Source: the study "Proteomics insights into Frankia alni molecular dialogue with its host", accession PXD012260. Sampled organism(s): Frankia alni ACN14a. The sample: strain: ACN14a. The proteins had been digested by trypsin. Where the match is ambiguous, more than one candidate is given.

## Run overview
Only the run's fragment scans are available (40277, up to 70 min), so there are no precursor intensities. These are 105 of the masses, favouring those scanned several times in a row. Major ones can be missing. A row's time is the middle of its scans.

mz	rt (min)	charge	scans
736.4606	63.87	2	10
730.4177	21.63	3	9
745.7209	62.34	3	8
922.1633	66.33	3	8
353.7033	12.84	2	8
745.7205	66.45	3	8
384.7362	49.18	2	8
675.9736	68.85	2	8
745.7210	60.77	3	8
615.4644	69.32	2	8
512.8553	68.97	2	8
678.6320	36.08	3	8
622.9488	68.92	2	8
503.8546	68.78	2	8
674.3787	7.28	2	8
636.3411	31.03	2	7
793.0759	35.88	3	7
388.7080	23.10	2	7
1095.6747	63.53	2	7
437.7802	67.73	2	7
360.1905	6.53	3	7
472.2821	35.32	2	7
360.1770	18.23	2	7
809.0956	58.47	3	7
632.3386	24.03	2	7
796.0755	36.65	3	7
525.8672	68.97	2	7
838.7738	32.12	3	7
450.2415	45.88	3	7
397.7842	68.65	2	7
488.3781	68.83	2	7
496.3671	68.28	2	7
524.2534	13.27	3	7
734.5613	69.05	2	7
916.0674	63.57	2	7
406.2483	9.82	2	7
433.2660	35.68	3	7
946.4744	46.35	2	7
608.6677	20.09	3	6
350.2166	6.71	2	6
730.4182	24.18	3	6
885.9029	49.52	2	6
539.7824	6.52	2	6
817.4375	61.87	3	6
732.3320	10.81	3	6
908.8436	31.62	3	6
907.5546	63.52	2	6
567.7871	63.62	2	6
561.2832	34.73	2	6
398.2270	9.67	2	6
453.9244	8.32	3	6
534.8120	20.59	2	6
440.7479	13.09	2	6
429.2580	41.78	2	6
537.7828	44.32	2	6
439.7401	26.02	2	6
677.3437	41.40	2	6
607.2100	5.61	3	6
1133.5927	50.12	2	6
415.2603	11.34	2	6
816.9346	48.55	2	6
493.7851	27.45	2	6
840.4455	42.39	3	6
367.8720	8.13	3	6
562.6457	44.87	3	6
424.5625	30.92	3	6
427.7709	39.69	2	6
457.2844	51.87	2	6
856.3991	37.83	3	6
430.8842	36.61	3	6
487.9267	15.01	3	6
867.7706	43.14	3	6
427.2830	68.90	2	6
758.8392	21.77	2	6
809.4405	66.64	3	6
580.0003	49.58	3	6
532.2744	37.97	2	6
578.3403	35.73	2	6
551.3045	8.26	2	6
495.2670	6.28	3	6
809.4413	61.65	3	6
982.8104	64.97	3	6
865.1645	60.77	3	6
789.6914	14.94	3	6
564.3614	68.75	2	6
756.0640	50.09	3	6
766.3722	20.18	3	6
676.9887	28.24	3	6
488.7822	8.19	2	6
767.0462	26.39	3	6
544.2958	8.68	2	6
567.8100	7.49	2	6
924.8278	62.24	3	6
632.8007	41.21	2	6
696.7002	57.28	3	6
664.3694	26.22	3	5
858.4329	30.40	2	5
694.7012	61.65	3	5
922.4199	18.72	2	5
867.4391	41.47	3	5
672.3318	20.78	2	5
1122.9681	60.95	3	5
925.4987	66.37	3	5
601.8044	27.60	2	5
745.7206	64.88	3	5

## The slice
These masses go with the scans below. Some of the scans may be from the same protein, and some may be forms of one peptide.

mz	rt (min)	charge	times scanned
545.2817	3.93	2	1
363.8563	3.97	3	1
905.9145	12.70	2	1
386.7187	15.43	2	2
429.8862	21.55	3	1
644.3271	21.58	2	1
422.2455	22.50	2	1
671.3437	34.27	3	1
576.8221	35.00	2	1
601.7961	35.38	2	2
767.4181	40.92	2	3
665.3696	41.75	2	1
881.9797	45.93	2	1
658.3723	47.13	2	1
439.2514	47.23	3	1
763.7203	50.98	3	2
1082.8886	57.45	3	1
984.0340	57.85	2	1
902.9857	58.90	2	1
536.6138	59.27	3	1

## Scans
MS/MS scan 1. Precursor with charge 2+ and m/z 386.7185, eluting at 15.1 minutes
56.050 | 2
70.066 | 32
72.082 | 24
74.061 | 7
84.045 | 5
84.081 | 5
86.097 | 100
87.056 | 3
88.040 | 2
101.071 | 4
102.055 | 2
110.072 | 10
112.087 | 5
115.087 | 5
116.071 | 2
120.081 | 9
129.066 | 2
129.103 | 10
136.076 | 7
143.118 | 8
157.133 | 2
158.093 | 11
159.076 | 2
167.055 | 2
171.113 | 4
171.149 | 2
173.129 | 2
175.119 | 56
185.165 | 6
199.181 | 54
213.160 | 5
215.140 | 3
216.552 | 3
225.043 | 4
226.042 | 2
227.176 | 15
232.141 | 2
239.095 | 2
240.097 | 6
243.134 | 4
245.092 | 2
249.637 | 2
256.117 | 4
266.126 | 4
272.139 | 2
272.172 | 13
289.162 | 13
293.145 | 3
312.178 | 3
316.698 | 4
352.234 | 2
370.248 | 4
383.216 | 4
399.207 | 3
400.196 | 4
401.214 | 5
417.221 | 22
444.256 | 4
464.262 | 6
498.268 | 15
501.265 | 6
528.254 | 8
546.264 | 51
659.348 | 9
Interpreted peaks:
  84.045 imm E-H2O
  86.097 imm L/I
  101.071 imm Q
  102.055 imm E
  112.087 imm R-NH3
  158.093 y1-NH3
  175.119 y1
  199.181 a2
  215.140 int LE-CO
  227.176 b2
  232.141 y2
  243.134 int LE
  272.139 y3-NH3
  289.162 y3
  399.207 y4-H2O
  400.196 y4-NH3
  417.221 y4
  528.254 y5-H2O
  546.264 y5
  659.348 y6
Candidate peptides: {"LLEQGGR": 0.99}

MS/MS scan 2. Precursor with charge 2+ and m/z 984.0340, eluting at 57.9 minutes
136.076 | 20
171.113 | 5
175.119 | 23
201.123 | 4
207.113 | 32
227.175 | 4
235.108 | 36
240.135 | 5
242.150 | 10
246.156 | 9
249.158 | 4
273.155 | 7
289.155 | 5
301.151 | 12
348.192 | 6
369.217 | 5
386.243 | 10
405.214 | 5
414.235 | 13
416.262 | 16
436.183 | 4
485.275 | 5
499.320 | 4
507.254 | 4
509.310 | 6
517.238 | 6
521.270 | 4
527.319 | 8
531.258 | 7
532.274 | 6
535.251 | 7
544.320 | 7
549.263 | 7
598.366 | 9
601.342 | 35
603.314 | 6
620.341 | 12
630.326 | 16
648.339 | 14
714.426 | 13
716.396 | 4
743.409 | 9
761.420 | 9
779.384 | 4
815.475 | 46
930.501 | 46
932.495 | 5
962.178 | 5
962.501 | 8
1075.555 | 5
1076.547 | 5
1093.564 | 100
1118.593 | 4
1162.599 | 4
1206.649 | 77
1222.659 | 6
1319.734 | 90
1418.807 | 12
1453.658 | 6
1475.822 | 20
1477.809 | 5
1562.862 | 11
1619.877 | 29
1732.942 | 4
Interpreted peaks:
  136.076 imm Y
  171.113 int IG
  175.119 y1
  207.113 a2
  227.175 int LL
  235.108 b2
  242.150 int GLA
  246.156 y2
  301.151 int GSGV
  348.192 b3
  405.214 b4
  416.262 y4
  521.270 a6
  531.258 b6-H2O
  544.320 y5
  549.263 b6
  601.342 y6
  620.341 a7
  630.326 b7-H2O
  648.339 b7
  714.426 y7
  743.409 b8-H2O
  761.420 b8
  815.475 y8
  930.501 y9
  1075.555 y10-H2O
  1076.547 y10-NH3
  1093.564 y10
  1206.649 y11
  1319.734 y12
  1418.807 y13
  1475.822 y14
  1562.862 y15
  1619.877 y16
Candidate peptides: {"AYIGSGVLLYDTLGQGLAR": 0.99}

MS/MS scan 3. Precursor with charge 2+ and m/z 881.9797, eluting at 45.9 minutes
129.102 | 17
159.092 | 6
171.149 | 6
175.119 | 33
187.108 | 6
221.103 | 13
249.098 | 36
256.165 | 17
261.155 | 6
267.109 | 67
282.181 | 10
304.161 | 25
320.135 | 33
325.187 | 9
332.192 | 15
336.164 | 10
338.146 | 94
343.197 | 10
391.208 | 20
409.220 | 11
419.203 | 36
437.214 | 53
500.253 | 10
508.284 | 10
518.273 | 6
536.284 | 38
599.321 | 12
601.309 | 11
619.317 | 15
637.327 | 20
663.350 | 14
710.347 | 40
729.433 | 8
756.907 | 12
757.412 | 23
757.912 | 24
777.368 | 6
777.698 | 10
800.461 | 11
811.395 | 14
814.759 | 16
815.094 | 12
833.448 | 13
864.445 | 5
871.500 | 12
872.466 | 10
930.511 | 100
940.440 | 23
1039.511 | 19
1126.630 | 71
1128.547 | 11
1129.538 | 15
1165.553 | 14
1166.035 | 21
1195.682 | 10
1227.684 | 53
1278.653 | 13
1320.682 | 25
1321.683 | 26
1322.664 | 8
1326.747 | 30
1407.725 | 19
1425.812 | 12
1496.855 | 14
Interpreted peaks:
  129.102 y1-H2O
  187.108 y2-NH3
  249.098 b2-H2O
  261.155 y3
  267.109 b2
  320.135 b3-H2O
  332.192 y4
  338.146 b3
  409.220 a4
  419.203 b4-H2O
  437.214 b4
  500.253 int PGLTM
  518.273 b5-H2O
  536.284 b5
  599.321 int PGLTMV
  619.317 b6-H2O
  637.327 b6
  663.350 y7
  833.448 b8
  930.511 b9
  1126.630 y12
  1227.684 y13
  1326.747 y14
  1425.812 y15
  1496.855 y16
Candidate peptides: {"EHAVVTPVPGLTMVAGGK": 0.99}
Probably co-isolated: VGVVSPALVETPPPDER/2 at m/z 881.48, with y1 175.119, b3 256.165, y2 304.161, y6 710.347, y7 811.395, y8 940.440, y9 1039.511, y12 1320.682

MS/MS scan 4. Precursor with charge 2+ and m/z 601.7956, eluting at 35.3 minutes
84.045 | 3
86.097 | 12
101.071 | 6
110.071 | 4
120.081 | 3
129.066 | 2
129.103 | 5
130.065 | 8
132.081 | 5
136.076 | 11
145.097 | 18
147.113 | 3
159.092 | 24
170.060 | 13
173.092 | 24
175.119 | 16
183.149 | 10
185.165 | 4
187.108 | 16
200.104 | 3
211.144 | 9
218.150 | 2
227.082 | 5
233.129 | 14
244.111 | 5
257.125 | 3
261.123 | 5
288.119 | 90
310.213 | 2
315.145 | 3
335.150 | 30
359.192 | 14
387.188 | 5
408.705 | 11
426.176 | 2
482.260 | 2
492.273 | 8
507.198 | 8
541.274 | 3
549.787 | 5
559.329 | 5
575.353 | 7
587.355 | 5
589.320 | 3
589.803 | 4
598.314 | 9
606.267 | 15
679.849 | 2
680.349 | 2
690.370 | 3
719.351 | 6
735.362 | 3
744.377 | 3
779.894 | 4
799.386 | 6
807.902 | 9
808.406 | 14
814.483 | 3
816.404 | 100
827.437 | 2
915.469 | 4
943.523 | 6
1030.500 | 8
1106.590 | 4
Interpreted peaks:
  86.097 imm L/I
  145.097 a2
  173.092 b2
  175.119 y1
  183.149 int PI-CO
  211.144 int PI
  288.119 b3
  310.213 int VPI
  335.150 y2
  359.192 a4
  387.188 b4
  408.705 y7++
  482.260 int PIVGD
  507.198 y4
  606.267 y5
  719.351 y6
  816.404 y7
  915.469 y8
  1030.500 y9
Candidate peptides: {"TADVPIVGDC(cam)R": 0.99}

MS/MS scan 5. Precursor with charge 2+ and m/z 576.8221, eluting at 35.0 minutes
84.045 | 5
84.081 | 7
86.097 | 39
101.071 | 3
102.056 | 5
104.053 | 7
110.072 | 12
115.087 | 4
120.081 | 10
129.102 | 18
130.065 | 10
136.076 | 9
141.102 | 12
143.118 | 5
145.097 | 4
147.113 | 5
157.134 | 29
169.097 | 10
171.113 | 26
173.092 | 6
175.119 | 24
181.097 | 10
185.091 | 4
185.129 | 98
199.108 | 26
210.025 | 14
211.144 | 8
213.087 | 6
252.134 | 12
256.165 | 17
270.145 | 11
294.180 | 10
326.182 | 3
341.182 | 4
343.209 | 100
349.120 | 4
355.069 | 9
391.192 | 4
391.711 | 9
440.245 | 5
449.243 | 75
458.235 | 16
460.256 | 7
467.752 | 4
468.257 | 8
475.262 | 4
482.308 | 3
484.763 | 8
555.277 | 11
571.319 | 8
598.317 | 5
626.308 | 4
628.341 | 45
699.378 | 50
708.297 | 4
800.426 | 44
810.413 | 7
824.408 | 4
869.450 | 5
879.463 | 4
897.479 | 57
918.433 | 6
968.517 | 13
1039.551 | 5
Interpreted peaks:
  86.097 imm L/I
  141.102 int AP-CO
  143.118 int GL-CO
  145.097 int TA-CO
  157.134 a2
  169.097 int AP
  171.113 int GL
  173.092 int TA
  175.119 y1
  181.097 int PT-H2O
  185.091 int DP-CO
  185.129 b2
  199.108 int PT
  213.087 int DP
  252.134 int APT-H2O
  256.165 b3
  270.145 int APT
  326.182 y3-NH3
  341.182 int AAPT
  343.209 y3
  391.711 y8-H2O++
  449.243 y9++
  458.235 y4
  484.763 y10++
  555.277 int PTAGLD
  571.319 y5
  628.341 y6
  699.378 y7
  800.426 y8
  879.463 y9-H2O
  897.479 y9
  968.517 y10
  1039.551 y11
Candidate peptides: {"LAAPTAGLDPAR": 0.99}

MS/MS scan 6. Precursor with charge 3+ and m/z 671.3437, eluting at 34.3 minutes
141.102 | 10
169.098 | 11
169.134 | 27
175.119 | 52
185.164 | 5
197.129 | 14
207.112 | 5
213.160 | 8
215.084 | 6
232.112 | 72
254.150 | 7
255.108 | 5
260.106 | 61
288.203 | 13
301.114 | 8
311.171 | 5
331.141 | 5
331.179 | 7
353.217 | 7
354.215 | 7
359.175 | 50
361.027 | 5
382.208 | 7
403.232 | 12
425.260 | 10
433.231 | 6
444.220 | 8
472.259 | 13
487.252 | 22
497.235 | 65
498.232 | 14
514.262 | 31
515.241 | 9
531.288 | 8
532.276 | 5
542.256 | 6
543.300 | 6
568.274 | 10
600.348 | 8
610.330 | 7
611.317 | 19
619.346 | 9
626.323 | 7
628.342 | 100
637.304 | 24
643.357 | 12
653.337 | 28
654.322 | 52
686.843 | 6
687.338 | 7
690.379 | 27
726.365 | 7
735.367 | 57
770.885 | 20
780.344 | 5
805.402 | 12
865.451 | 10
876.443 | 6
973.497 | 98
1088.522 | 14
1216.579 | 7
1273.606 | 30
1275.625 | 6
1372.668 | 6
Interpreted peaks:
  141.102 int AP-CO
  169.098 int AP
  169.134 int PV-CO
  175.119 y1
  185.164 int VL-CO
  197.129 int PV
  213.160 int VL
  232.112 a2
  254.150 int PVG
  260.106 b2
  288.203 y2
  301.114 int GGAD
  311.171 int PVGG
  331.179 a3
  359.175 b3
  382.208 int PVGGA
  425.260 y3
  472.259 b4
  487.252 y9++
  497.235 int PVGGAD
  543.300 b5
  619.346 y5
  637.304 y13++
  686.843 y14++
  690.379 y6
  726.365 y15-H2O++
  735.367 y15++
  770.885 y16++
  805.402 y7
  876.443 y8
  973.497 y9
  1088.522 y10
  1216.579 y12
  1273.606 y13
  1372.668 y14
Candidate peptides: {"C(cam)VVLAPVGGADPADAGHHLR": 0.99}

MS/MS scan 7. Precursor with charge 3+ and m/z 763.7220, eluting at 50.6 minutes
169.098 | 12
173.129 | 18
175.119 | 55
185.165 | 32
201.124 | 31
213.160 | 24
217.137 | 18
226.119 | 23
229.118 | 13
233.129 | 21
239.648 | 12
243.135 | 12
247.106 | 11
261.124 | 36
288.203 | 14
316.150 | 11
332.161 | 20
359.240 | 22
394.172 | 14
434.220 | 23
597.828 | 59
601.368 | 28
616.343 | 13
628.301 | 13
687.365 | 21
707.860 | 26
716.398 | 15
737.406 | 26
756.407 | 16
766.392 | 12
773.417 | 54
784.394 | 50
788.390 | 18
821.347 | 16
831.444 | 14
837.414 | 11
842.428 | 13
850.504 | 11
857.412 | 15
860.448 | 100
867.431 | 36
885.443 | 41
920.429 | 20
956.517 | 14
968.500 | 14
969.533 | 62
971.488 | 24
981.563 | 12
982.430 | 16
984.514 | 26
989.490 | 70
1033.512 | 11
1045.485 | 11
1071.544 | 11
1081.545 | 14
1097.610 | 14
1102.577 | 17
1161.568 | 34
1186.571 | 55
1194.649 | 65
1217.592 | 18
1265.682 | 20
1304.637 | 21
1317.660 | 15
Interpreted peaks:
  173.129 int VT-CO
  175.119 y1
  201.124 int VT
  229.118 int DL
  243.135 int LE
  288.203 y2
  316.150 int SDL
  359.240 y3
  434.220 b9-H2O++
  601.368 y5
  628.301 b6
  716.398 y6
  766.392 b8-H2O
  773.417 y7
  784.394 b8
  860.448 y8
  867.431 b9-H2O
  885.443 b9
  956.517 a10
  971.488 y9-H2O
  984.514 b10
  989.490 y9
  1071.544 b11
  1102.577 y10
  1186.571 b12
  1217.592 y11
  1304.637 y12
Candidate peptides: {"EGDRVAGVTVSDLESGDEIALR isolated at M+1": 0.99}

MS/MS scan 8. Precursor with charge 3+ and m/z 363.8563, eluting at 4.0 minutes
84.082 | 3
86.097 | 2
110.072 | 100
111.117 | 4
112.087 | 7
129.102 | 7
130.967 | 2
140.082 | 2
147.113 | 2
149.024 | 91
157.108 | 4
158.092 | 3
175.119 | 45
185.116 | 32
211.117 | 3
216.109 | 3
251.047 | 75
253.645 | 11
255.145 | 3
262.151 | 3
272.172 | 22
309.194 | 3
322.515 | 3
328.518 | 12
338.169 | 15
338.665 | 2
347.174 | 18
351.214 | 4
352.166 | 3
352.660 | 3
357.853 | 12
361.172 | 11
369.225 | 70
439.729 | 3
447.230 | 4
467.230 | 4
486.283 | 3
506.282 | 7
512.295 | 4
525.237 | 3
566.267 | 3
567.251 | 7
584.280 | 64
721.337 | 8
Interpreted peaks:
  110.072 imm H
  112.087 imm R-NH3
  157.108 y1-H2O
  158.092 y1-NH3
  175.119 y1
  185.116 y3++
  253.645 y4++
  255.145 y2-NH3
  272.172 y2
  351.214 y3-H2O
  352.166 b7-H2O++
  352.660 b7-NH3++
  357.853 precursor-H2O+++
  361.172 b7++
  369.225 y3
  467.230 y9++
  506.282 y4
  566.267 b6-H2O
  567.251 b6-NH3
  584.280 b6
  721.337 b7
Candidate peptides: {"RPGTGDHPPR": 0.99}

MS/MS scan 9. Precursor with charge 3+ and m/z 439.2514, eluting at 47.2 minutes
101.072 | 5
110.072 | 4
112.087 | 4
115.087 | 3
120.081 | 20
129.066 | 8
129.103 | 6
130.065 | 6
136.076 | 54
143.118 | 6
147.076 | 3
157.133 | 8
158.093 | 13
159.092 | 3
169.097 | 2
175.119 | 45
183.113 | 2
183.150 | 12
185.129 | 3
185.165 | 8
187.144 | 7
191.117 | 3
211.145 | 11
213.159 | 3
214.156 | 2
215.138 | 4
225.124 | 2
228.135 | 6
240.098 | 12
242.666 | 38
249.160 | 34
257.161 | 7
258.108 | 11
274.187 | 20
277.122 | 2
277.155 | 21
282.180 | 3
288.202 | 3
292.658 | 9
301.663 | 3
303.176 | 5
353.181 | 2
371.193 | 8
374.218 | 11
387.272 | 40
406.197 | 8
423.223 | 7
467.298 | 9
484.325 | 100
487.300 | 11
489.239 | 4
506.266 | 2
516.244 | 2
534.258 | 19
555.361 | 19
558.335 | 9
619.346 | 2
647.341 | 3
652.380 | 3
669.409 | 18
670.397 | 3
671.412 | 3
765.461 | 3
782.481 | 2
Interpreted peaks:
  101.072 imm Q
  112.087 imm R-NH3
  136.076 imm Y
  158.093 y1-NH3
  169.097 int AP
  175.119 y1
  183.150 int PL-CO
  185.165 int LV-CO
  211.145 int PL
  213.159 int LV
  228.135 int LN
  240.098 int EQ-H2O
  242.666 y4++
  249.160 a2
  257.161 y2-NH3
  258.108 int EQ
  274.187 y2
  277.155 b2
  282.180 int APL
  353.181 int LEQ-H2O
  371.193 int LEQ
  387.272 y3
  406.197 b3
  467.298 y4-NH3
  484.325 y4
  516.244 b4-H2O
  534.258 b4
  555.361 y5
  619.346 a5
  647.341 b5
  652.380 y6-NH3
  669.409 y6
  765.461 y7-NH3
Candidate peptides: {"YLEQLNAPLVR": 0.99}

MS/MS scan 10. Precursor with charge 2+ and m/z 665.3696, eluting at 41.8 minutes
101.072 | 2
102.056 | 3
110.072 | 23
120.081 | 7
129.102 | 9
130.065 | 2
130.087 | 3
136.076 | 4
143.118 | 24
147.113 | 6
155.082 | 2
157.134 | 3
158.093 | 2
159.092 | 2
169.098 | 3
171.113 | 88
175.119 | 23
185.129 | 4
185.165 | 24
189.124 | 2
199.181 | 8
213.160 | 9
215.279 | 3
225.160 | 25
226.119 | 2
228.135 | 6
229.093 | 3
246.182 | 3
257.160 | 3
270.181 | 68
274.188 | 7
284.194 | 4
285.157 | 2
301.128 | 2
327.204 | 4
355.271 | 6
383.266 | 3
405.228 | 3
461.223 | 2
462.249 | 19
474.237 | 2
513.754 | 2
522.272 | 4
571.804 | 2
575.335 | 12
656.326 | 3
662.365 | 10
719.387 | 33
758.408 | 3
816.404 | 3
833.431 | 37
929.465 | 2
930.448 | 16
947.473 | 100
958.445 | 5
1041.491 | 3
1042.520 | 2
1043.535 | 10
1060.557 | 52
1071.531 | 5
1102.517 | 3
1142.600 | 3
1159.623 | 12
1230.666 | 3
Interpreted peaks:
  143.118 a2
  158.093 y1-NH3
  171.113 b2
  175.119 y1
  185.165 int VI-CO
  213.160 int VI
  228.135 int IN
  229.093 int NN
  257.160 y2-NH3
  270.181 b3
  274.188 y2
  284.194 int AVI
  327.204 int VIN
  355.271 a4
  383.266 b4
  405.228 y3
  462.249 y4
  474.237 y9++
  522.272 y10-NH3++
  571.804 y11-NH3++
  575.335 y5
  662.365 y6
  719.387 y7
  816.404 y8-NH3
  833.431 y8
  929.465 y9-H2O
  930.448 y9-NH3
  947.473 y9
  1043.535 y10-NH3
  1060.557 y10
  1142.600 y11-NH3
  1159.623 y11
  1230.666 y12
Candidate peptides: {"VAVINNGSLGMVR": 0.99}

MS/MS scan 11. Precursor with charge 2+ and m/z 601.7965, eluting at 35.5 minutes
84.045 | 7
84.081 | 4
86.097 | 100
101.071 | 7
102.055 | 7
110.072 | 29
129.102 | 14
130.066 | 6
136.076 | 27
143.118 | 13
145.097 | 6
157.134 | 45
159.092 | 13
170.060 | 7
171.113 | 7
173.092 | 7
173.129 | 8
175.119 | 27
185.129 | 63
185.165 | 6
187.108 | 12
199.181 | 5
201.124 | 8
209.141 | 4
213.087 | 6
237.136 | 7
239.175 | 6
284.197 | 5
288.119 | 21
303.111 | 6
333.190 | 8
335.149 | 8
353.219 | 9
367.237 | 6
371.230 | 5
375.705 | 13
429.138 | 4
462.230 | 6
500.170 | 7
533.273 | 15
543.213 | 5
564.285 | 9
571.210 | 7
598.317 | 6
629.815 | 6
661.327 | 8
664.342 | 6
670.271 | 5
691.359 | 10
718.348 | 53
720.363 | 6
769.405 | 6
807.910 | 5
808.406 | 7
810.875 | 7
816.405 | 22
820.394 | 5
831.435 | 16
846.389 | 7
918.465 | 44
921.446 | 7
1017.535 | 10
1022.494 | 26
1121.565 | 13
The same precursor as scan 4 and at about the same time. The peaks in common include scan 4's b2, b3, y1, y2 and y7.
Interpreted peaks:
  86.097 imm L/I
  145.097 a2
  173.092 b2
  175.119 y1
  288.119 b3
  335.149 y2
  367.237 int PIVG
  816.405 y7
Candidate peptides: {"TADVPIVGDC(cam)R": 0.95}
Probably co-isolated: IAAC(cam)MHVTTESANLMR/3 at m/z 602.29, with b2 185.129, y6 691.359, y7 820.394, y8 921.446, y9 1022.494, y10 1121.565

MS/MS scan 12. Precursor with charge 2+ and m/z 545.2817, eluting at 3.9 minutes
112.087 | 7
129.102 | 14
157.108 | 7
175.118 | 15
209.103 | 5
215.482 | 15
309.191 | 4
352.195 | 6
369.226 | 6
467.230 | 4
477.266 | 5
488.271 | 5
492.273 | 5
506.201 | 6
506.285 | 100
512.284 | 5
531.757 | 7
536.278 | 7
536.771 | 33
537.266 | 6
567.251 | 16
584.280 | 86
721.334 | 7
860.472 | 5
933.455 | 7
Same neutral mass as scan 8, at another charge and at about the same time. Recurring here: scan 8's b6, b7, y1, y3, y4 and y9++.
Interpreted peaks:
  112.087 imm R-NH3
  157.108 y1-H2O
  175.118 y1
  352.195 y3-NH3
  369.226 y3
  467.230 y9++
  488.271 y4-H2O
  506.285 y4
  536.278 precursor-H2O++
  536.771 precursor-NH3++
  567.251 b6-NH3
  584.280 b6
  721.334 b7
  933.455 y9
Candidate peptides: {"RPGTGDHPPR": 0.90}

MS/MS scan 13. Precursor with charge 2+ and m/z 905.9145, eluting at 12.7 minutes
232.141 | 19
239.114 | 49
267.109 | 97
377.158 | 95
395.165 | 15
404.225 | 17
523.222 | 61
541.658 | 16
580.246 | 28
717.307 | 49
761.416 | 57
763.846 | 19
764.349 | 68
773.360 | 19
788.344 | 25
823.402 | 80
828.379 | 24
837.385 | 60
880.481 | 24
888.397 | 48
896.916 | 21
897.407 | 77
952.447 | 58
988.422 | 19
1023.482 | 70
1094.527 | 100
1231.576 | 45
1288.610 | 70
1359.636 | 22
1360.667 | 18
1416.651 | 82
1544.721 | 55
Interpreted peaks:
  232.141 y2
  239.114 a2
  267.109 b2
  377.158 b3-H2O
  395.165 b3
  404.225 y4
  523.222 b5
  580.246 b6
  717.307 b7
  763.846 y16-H2O++
  764.349 y16-NH3++
  788.344 b8
  823.402 y8
  828.379 y17-H2O++
  837.385 y17++
  896.916 precursor-H2O++
  897.407 precursor-NH3++
  952.447 y9
  988.422 b10
  1023.482 y10
  1094.527 y11
  1231.576 y12
  1288.610 y13
  1359.636 y14
  1416.651 y15
  1544.721 y16
Candidate peptides: {"HEQGAGHAAEGYAQATGR": 0.99}

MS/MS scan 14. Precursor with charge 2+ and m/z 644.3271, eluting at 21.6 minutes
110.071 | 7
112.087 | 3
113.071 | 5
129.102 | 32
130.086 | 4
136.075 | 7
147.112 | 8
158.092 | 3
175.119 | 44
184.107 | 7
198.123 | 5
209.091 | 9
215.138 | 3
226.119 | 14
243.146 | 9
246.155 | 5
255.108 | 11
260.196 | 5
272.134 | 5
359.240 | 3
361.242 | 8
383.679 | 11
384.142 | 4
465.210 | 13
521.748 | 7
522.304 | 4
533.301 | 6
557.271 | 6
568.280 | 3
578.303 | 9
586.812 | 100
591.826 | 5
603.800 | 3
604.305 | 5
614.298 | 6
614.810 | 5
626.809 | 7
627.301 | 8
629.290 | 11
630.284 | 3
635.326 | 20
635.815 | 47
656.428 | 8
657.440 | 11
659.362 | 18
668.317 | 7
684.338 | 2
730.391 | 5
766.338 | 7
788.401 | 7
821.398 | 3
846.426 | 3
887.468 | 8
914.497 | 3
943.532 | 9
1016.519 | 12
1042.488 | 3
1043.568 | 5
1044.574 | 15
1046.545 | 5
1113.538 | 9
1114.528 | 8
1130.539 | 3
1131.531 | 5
Interpreted peaks:
  110.071 imm H
  112.087 imm R-NH3
  136.075 imm Y
  158.092 y1-NH3
  175.119 y1
  246.155 y2
  255.108 b2-NH3
  272.134 b2
  359.240 y3
  383.679 b6++
  465.210 b7++
  521.748 b8++
  522.304 y4
  557.271 b9++
  578.303 y9-NH3++
  586.812 y9++
  629.290 b5
  635.326 precursor-H2O++
  635.815 precursor-NH3++
  659.362 y5
  766.338 b6
  788.401 y6
  887.468 y7
  1016.519 y8
  1042.488 b8
  1113.538 b9
Candidate peptides: {"DREVEHYLAR": 0.99}

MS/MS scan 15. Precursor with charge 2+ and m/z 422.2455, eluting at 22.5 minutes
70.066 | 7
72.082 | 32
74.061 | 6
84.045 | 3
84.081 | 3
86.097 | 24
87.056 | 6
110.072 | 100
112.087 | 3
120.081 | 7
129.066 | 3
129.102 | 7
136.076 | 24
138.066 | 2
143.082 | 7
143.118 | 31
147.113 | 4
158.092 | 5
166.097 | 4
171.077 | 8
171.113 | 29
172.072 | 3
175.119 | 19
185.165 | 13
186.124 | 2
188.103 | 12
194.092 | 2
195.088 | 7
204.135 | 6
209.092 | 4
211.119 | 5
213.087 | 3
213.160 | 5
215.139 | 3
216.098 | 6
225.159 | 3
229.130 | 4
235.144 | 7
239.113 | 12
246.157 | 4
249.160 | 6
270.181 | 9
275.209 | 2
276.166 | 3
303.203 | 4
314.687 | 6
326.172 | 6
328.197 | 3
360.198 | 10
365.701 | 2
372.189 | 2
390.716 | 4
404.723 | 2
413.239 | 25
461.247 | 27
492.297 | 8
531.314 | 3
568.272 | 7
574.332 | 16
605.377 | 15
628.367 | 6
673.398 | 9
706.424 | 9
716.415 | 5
Interpreted peaks:
  72.082 imm V
  74.061 imm T
  86.097 imm L/I
  110.072 imm H
  112.087 imm R-NH3
  120.081 imm F
  158.092 y1-NH3
  175.119 y1
  211.119 a2
  215.139 int TL
  229.130 y2-NH3
  239.113 b2
  246.157 y2
  328.197 y3-NH3
  413.239 precursor-H2O++
  492.297 y4
  605.377 y5
  706.424 y6
Candidate peptides: {"HTLFVAR": 0.99}
Probably co-isolated: AVVITGAGR/2 at m/z 422.26, with b2 171.113, b3 270.181, y4 360.198, y5 461.247, y6 574.332, y7 673.398

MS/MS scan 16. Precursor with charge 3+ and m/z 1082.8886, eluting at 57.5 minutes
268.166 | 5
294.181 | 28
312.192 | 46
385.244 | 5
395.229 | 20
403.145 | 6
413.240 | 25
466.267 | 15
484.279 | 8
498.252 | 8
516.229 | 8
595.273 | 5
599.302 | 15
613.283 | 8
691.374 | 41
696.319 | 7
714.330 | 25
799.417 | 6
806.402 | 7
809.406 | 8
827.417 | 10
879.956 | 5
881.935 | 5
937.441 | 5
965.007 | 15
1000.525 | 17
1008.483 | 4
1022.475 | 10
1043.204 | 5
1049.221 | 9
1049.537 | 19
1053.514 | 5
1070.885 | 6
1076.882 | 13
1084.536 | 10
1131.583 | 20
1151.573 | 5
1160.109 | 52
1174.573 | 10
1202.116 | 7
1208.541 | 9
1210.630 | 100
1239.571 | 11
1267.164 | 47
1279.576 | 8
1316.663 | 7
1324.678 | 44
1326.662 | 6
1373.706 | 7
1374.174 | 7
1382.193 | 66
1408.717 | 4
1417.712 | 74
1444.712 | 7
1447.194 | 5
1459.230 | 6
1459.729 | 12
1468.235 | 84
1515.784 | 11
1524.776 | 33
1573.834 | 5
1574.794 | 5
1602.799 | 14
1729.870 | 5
Interpreted peaks:
  294.181 b3-H2O
  312.192 b3
  385.244 a4
  395.229 b4-H2O
  403.145 int TADD
  413.240 b4
  466.267 b5-H2O
  484.279 b5
  599.302 b6
  613.283 int PLTADD
  691.374 y6
  696.319 b7-H2O
  714.330 b7
  799.417 a8
  806.402 y7
  809.406 b8-H2O
  827.417 b8
  879.956 y16++
  965.007 y18++
  1000.525 y19++
  1022.475 y9
  1076.882 precursor-H2O+++
  1131.583 y21++
  1160.109 y22++
  1202.116 y23-NH3++
  1208.541 y11
  1210.630 y23++
  1267.164 y24++
  1279.576 y12
  1324.678 y25++
  1382.193 y26++
  1408.717 y27-H2O++
  1417.712 y27++
  1459.230 y28-H2O++
  1459.729 y28-NH3++
  1468.235 y28++
  1515.784 y29-H2O++
  1524.776 y29++
  1602.799 y15
Candidate peptides: {"TPLTADDITGVYAGLRPLLAGESEDTSQLSR": 0.98}

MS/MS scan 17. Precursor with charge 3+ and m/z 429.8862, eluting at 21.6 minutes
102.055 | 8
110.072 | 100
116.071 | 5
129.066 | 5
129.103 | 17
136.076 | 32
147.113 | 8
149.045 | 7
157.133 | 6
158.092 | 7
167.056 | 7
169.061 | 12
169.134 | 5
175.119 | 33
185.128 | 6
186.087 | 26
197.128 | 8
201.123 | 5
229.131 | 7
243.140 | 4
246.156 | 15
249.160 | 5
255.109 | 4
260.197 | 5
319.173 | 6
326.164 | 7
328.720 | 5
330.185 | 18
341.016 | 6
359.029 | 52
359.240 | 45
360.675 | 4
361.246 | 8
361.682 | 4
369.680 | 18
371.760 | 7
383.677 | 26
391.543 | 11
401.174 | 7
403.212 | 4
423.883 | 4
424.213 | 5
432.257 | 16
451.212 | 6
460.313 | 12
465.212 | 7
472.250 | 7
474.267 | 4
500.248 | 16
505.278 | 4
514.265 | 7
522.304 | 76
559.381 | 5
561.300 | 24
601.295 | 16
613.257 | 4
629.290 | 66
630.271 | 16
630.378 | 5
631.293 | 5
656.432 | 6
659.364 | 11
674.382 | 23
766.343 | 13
The same neutral mass as scan 14, in a different charge state and at about the same time. Shared peaks include that scan's b6, b6++, b7++, y1, y2, y3, y4 and y5.
Interpreted peaks:
  102.055 imm E
  110.072 imm H
  136.076 imm Y
  157.133 int LA-CO
  158.092 y1-NH3
  175.119 y1
  185.128 int LA
  229.131 y2-NH3
  246.156 y2
  255.109 b2-NH3
  330.185 y5++
  359.240 y3
  383.677 b6++
  391.543 y9+++
  401.174 b3
  423.883 precursor-H2O+++
  424.213 precursor-NH3+++
  465.212 b7++
  472.250 a4
  500.248 b4
  505.278 y4-NH3
  514.265 int REVE
  522.304 y4
  601.295 a5
  629.290 b5
  659.364 y5
  766.343 b6
Candidate peptides: {"DREVEHYLAR": 0.99}
Probably co-isolated: NKTGNDPVVTLK/3 at m/z 429.24, with y1 147.113, y2 260.197, y3 361.246, y4 460.313, y5 559.381, y6 656.432

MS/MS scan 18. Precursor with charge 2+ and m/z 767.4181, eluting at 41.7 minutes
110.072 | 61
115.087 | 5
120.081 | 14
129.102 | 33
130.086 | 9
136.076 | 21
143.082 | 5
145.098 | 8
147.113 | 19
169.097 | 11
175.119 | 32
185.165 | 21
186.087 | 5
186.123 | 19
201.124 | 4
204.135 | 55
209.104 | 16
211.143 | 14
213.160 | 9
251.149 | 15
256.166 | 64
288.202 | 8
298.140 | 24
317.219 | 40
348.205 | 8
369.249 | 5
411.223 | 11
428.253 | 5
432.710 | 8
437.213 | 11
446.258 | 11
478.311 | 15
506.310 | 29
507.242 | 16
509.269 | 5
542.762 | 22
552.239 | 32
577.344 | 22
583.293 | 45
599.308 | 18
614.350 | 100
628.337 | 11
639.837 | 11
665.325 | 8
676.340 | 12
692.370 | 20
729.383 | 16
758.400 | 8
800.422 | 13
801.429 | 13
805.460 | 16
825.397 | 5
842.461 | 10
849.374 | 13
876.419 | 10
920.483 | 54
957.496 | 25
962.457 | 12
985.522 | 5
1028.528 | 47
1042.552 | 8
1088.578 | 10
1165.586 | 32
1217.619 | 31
Interpreted peaks:
  110.072 imm H
  115.087 a2
  129.102 y1-H2O
  130.086 y1-NH3
  143.082 b2
  147.113 y1
  169.097 int PA
  186.123 y2-H2O
  204.135 y2
  209.104 int HA
  251.149 int IH
  256.166 b3
  298.140 int PAE
  317.219 y3
  369.249 b4
  411.223 int PAEI
  428.253 y4-H2O
  437.213 int IHAD
  446.258 y4
  478.311 a5
  506.310 b5
  509.269 b10++
  577.344 b6
  583.293 y11++
  614.350 y6
  639.837 y12++
  692.370 b7
  729.383 y7
  758.400 precursor-H2O++
  805.460 b8
  842.461 y8
  920.483 b9
  957.496 y9
  1028.528 y10
  1088.578 b11
  1165.586 y11
  1217.619 b12
Candidate peptides: {"AAIIHADIDPAEIGK": 0.99}

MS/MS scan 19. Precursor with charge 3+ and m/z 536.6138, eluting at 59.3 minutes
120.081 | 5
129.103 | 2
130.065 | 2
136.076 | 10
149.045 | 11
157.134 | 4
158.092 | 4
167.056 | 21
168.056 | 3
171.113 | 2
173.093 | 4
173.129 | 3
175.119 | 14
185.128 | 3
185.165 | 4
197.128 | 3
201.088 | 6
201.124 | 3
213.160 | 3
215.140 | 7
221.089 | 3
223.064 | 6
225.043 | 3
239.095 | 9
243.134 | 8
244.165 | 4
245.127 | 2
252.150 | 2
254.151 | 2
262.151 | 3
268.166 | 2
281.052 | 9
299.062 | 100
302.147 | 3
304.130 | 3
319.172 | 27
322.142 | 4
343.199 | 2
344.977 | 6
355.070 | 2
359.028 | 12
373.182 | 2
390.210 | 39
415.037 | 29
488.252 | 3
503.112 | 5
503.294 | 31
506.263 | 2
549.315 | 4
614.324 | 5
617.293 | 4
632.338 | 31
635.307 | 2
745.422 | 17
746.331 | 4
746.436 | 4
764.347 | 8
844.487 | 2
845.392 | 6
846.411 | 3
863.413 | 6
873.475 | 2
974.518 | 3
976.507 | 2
Interpreted peaks:
  136.076 imm Y
  157.134 int LA-CO
  158.092 y1-NH3
  173.093 int AE-CO
  175.119 y1
  185.128 int LA
  185.165 int VL-CO
  197.128 int TL-H2O
  201.088 int AE
  213.160 int VL
  215.140 int TL
  221.089 b2
  243.134 int LE
  245.127 y2-NH3
  252.150 y5++
  262.151 y2
  302.147 y3-NH3
  304.130 b3-H2O
  319.172 y3
  322.142 b3
  343.199 int GTLA
  373.182 y4-NH3
  390.210 y4
  488.252 b5-H2O
  503.294 y5
  506.263 b5
  614.324 y6-H2O
  617.293 b6-H2O
  632.338 y6
  635.307 b6
  745.422 y7
  746.331 b7-H2O
  764.347 b7
  844.487 y8
  863.413 b8
  976.507 b9
Candidate peptides: {"YGTLAEEVLELAGSR": 0.99}

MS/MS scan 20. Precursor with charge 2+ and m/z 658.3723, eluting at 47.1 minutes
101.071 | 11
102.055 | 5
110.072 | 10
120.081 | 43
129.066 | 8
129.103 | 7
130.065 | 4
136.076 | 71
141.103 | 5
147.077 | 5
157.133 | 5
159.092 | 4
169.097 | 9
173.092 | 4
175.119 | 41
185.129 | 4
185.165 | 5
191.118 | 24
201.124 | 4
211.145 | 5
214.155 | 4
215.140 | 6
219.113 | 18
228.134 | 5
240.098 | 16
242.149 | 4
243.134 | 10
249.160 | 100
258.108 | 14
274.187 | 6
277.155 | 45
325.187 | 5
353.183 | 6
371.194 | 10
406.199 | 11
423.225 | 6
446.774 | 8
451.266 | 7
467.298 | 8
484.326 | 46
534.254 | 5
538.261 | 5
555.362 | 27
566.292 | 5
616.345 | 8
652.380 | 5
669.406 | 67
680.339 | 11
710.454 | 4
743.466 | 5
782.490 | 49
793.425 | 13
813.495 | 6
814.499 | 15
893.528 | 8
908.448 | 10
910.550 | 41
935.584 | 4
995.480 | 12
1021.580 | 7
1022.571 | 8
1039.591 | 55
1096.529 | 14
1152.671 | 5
The same neutral mass as scan 9, at another charge and at about the same time. Recurring here: that scan's b2, b3, b4, y1, y2, y4, y5 and y6.
Interpreted peaks:
  101.071 imm Q
  102.055 imm E
  136.076 imm Y
  141.103 int AP-CO
  169.097 int AP
  175.119 y1
  211.145 int PL
  214.155 int QL-CO
  215.140 int LE-CO
  228.134 int LN
  240.098 int EQ-H2O
  242.149 int QL
  243.134 int LE
  249.160 a2
  258.108 int EQ
  274.187 y2
  277.155 b2
  353.183 int LEQ-H2O
  371.194 int LEQ
  406.199 b3
  467.298 y4-NH3
  484.326 y4
  534.254 b4
  555.362 y5
  652.380 y6-NH3
  669.406 y6
  782.490 y7
  893.528 y8-NH3
  910.550 y8
  1021.580 y9-H2O
  1022.571 y9-NH3
  1039.591 y9
  1152.671 y10
Candidate peptides: {"YLEQLNAPLVR": 0.99}
Probably co-isolated: FATSDLNDLYR/2 at m/z 657.82, with b2 219.113, y3 451.266, y4 566.292, y5 680.339, y6 793.425, y7 908.448, y8 995.480, y9 1096.529

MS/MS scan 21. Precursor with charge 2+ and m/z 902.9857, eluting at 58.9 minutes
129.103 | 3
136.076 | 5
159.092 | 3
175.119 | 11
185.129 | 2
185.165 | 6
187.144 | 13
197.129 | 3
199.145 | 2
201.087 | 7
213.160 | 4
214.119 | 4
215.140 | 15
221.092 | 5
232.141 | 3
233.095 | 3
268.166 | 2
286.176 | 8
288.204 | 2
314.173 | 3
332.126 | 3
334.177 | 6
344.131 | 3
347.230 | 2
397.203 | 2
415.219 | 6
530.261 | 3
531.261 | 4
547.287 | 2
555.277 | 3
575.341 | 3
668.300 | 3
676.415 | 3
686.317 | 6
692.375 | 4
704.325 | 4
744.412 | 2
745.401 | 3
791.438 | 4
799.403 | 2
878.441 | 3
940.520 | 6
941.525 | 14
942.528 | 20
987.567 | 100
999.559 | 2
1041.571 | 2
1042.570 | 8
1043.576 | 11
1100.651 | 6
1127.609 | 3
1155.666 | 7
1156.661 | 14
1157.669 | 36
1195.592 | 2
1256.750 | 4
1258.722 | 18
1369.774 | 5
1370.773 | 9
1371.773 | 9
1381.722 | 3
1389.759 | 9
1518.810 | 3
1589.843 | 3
Interpreted peaks:
  175.119 y1
  185.129 int LA
  187.144 a2
  197.129 b2-H2O
  199.145 int VV
  201.087 int AE
  215.140 b2
  233.095 int MT
  268.166 b3-H2O
  286.176 b3
  314.173 int LAE
  332.126 int AEM
  415.219 b4
  686.317 b7-H2O
  692.375 y6
  704.325 b7
  791.438 y7
  799.403 b8-H2O
  987.567 y9
  1100.651 y10
  1157.669 y11
  1258.722 y12
  1389.759 y13
  1518.810 y14
  1589.843 y15
Candidate peptides: {"TLAEMTGIPVVTTLMAR isolated at M+1": 0.99}

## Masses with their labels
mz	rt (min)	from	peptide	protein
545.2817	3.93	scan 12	RPGTGDHPPR	cysC
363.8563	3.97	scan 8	RPGTGDHPPR	cysC
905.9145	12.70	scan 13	HEQGAGHAAEGYAQATGR	ilvI
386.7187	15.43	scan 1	LLEQGGR	cysC
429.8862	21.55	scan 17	DREVEHYLAR	Glycerol-3-phosphate dehydrogenase (Q0RQF1)
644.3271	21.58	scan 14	DREVEHYLAR	Glycerol-3-phosphate dehydrogenase (Q0RQF1)
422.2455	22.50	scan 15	HTLFVAR	Glycerol-3-phosphate dehydrogenase (Q0RQF1)
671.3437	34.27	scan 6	C(cam)VVLAPVGGADPADAGHHLR	cysC
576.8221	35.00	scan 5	LAAPTAGLDPAR	Glycerol-3-phosphate dehydrogenase (Q0RQF1)
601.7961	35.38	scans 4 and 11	TADVPIVGDC(cam)R	ilvI
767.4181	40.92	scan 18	AAIIHADIDPAEIGK	ilvI
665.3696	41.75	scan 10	VAVINNGSLGMVR	ilvI
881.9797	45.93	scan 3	EHAVVTPVPGLTMVAGGK	Glycerol-3-phosphate dehydrogenase (Q0RQF1)
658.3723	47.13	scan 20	YLEQLNAPLVR	Glycerol-3-phosphate dehydrogenase (Q0RQF1)
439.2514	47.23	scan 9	YLEQLNAPLVR	Glycerol-3-phosphate dehydrogenase (Q0RQF1)
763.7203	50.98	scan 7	EGDRVAGVTVSDLESGDEIALR isolated at M+1	Glycerol-3-phosphate dehydrogenase (Q0RQF1)
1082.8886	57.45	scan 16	TPLTADDITGVYAGLRPLLAGESEDTSQLSR	Glycerol-3-phosphate dehydrogenase (Q0RQF1)
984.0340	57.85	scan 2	AYIGSGVLLYDTLGQGLAR	Glycerol-3-phosphate dehydrogenase (Q0RQF1)
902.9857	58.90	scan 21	TLAEMTGIPVVTTLMAR isolated at M+1	ilvI
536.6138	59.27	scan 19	YGTLAEEVLELAGSR	Glycerol-3-phosphate dehydrogenase (Q0RQF1)

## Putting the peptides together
- Scans 1, 6, 8 and 12: 3 peptides of adenylyl-sulfate kinase (cysC, Q0RNY1). These scans cover residues 211-230, 280-289 and 488-494 of its 642 residues.
- Scans 2, 3, 5, 7, 9, 14, 15, 16, 17, 19 and 20: 9 peptides of Glycerol-3-phosphate dehydrogenase (FRAAL1569, Q0RQF1). These scans cover residues 6-17, 81-91, 126-144, 192-198, 219-240, 342-390, 457-471 and 542-551 of its 592 residues.
- Scans 4, 10, 11, 13, 18 and 21: 5 peptides of Acetolactate synthase (ilvI, Q0RDI6). These scans cover residues 51-68, 231-247, 301-315, 318-328 and 470-482 of its 595 residues.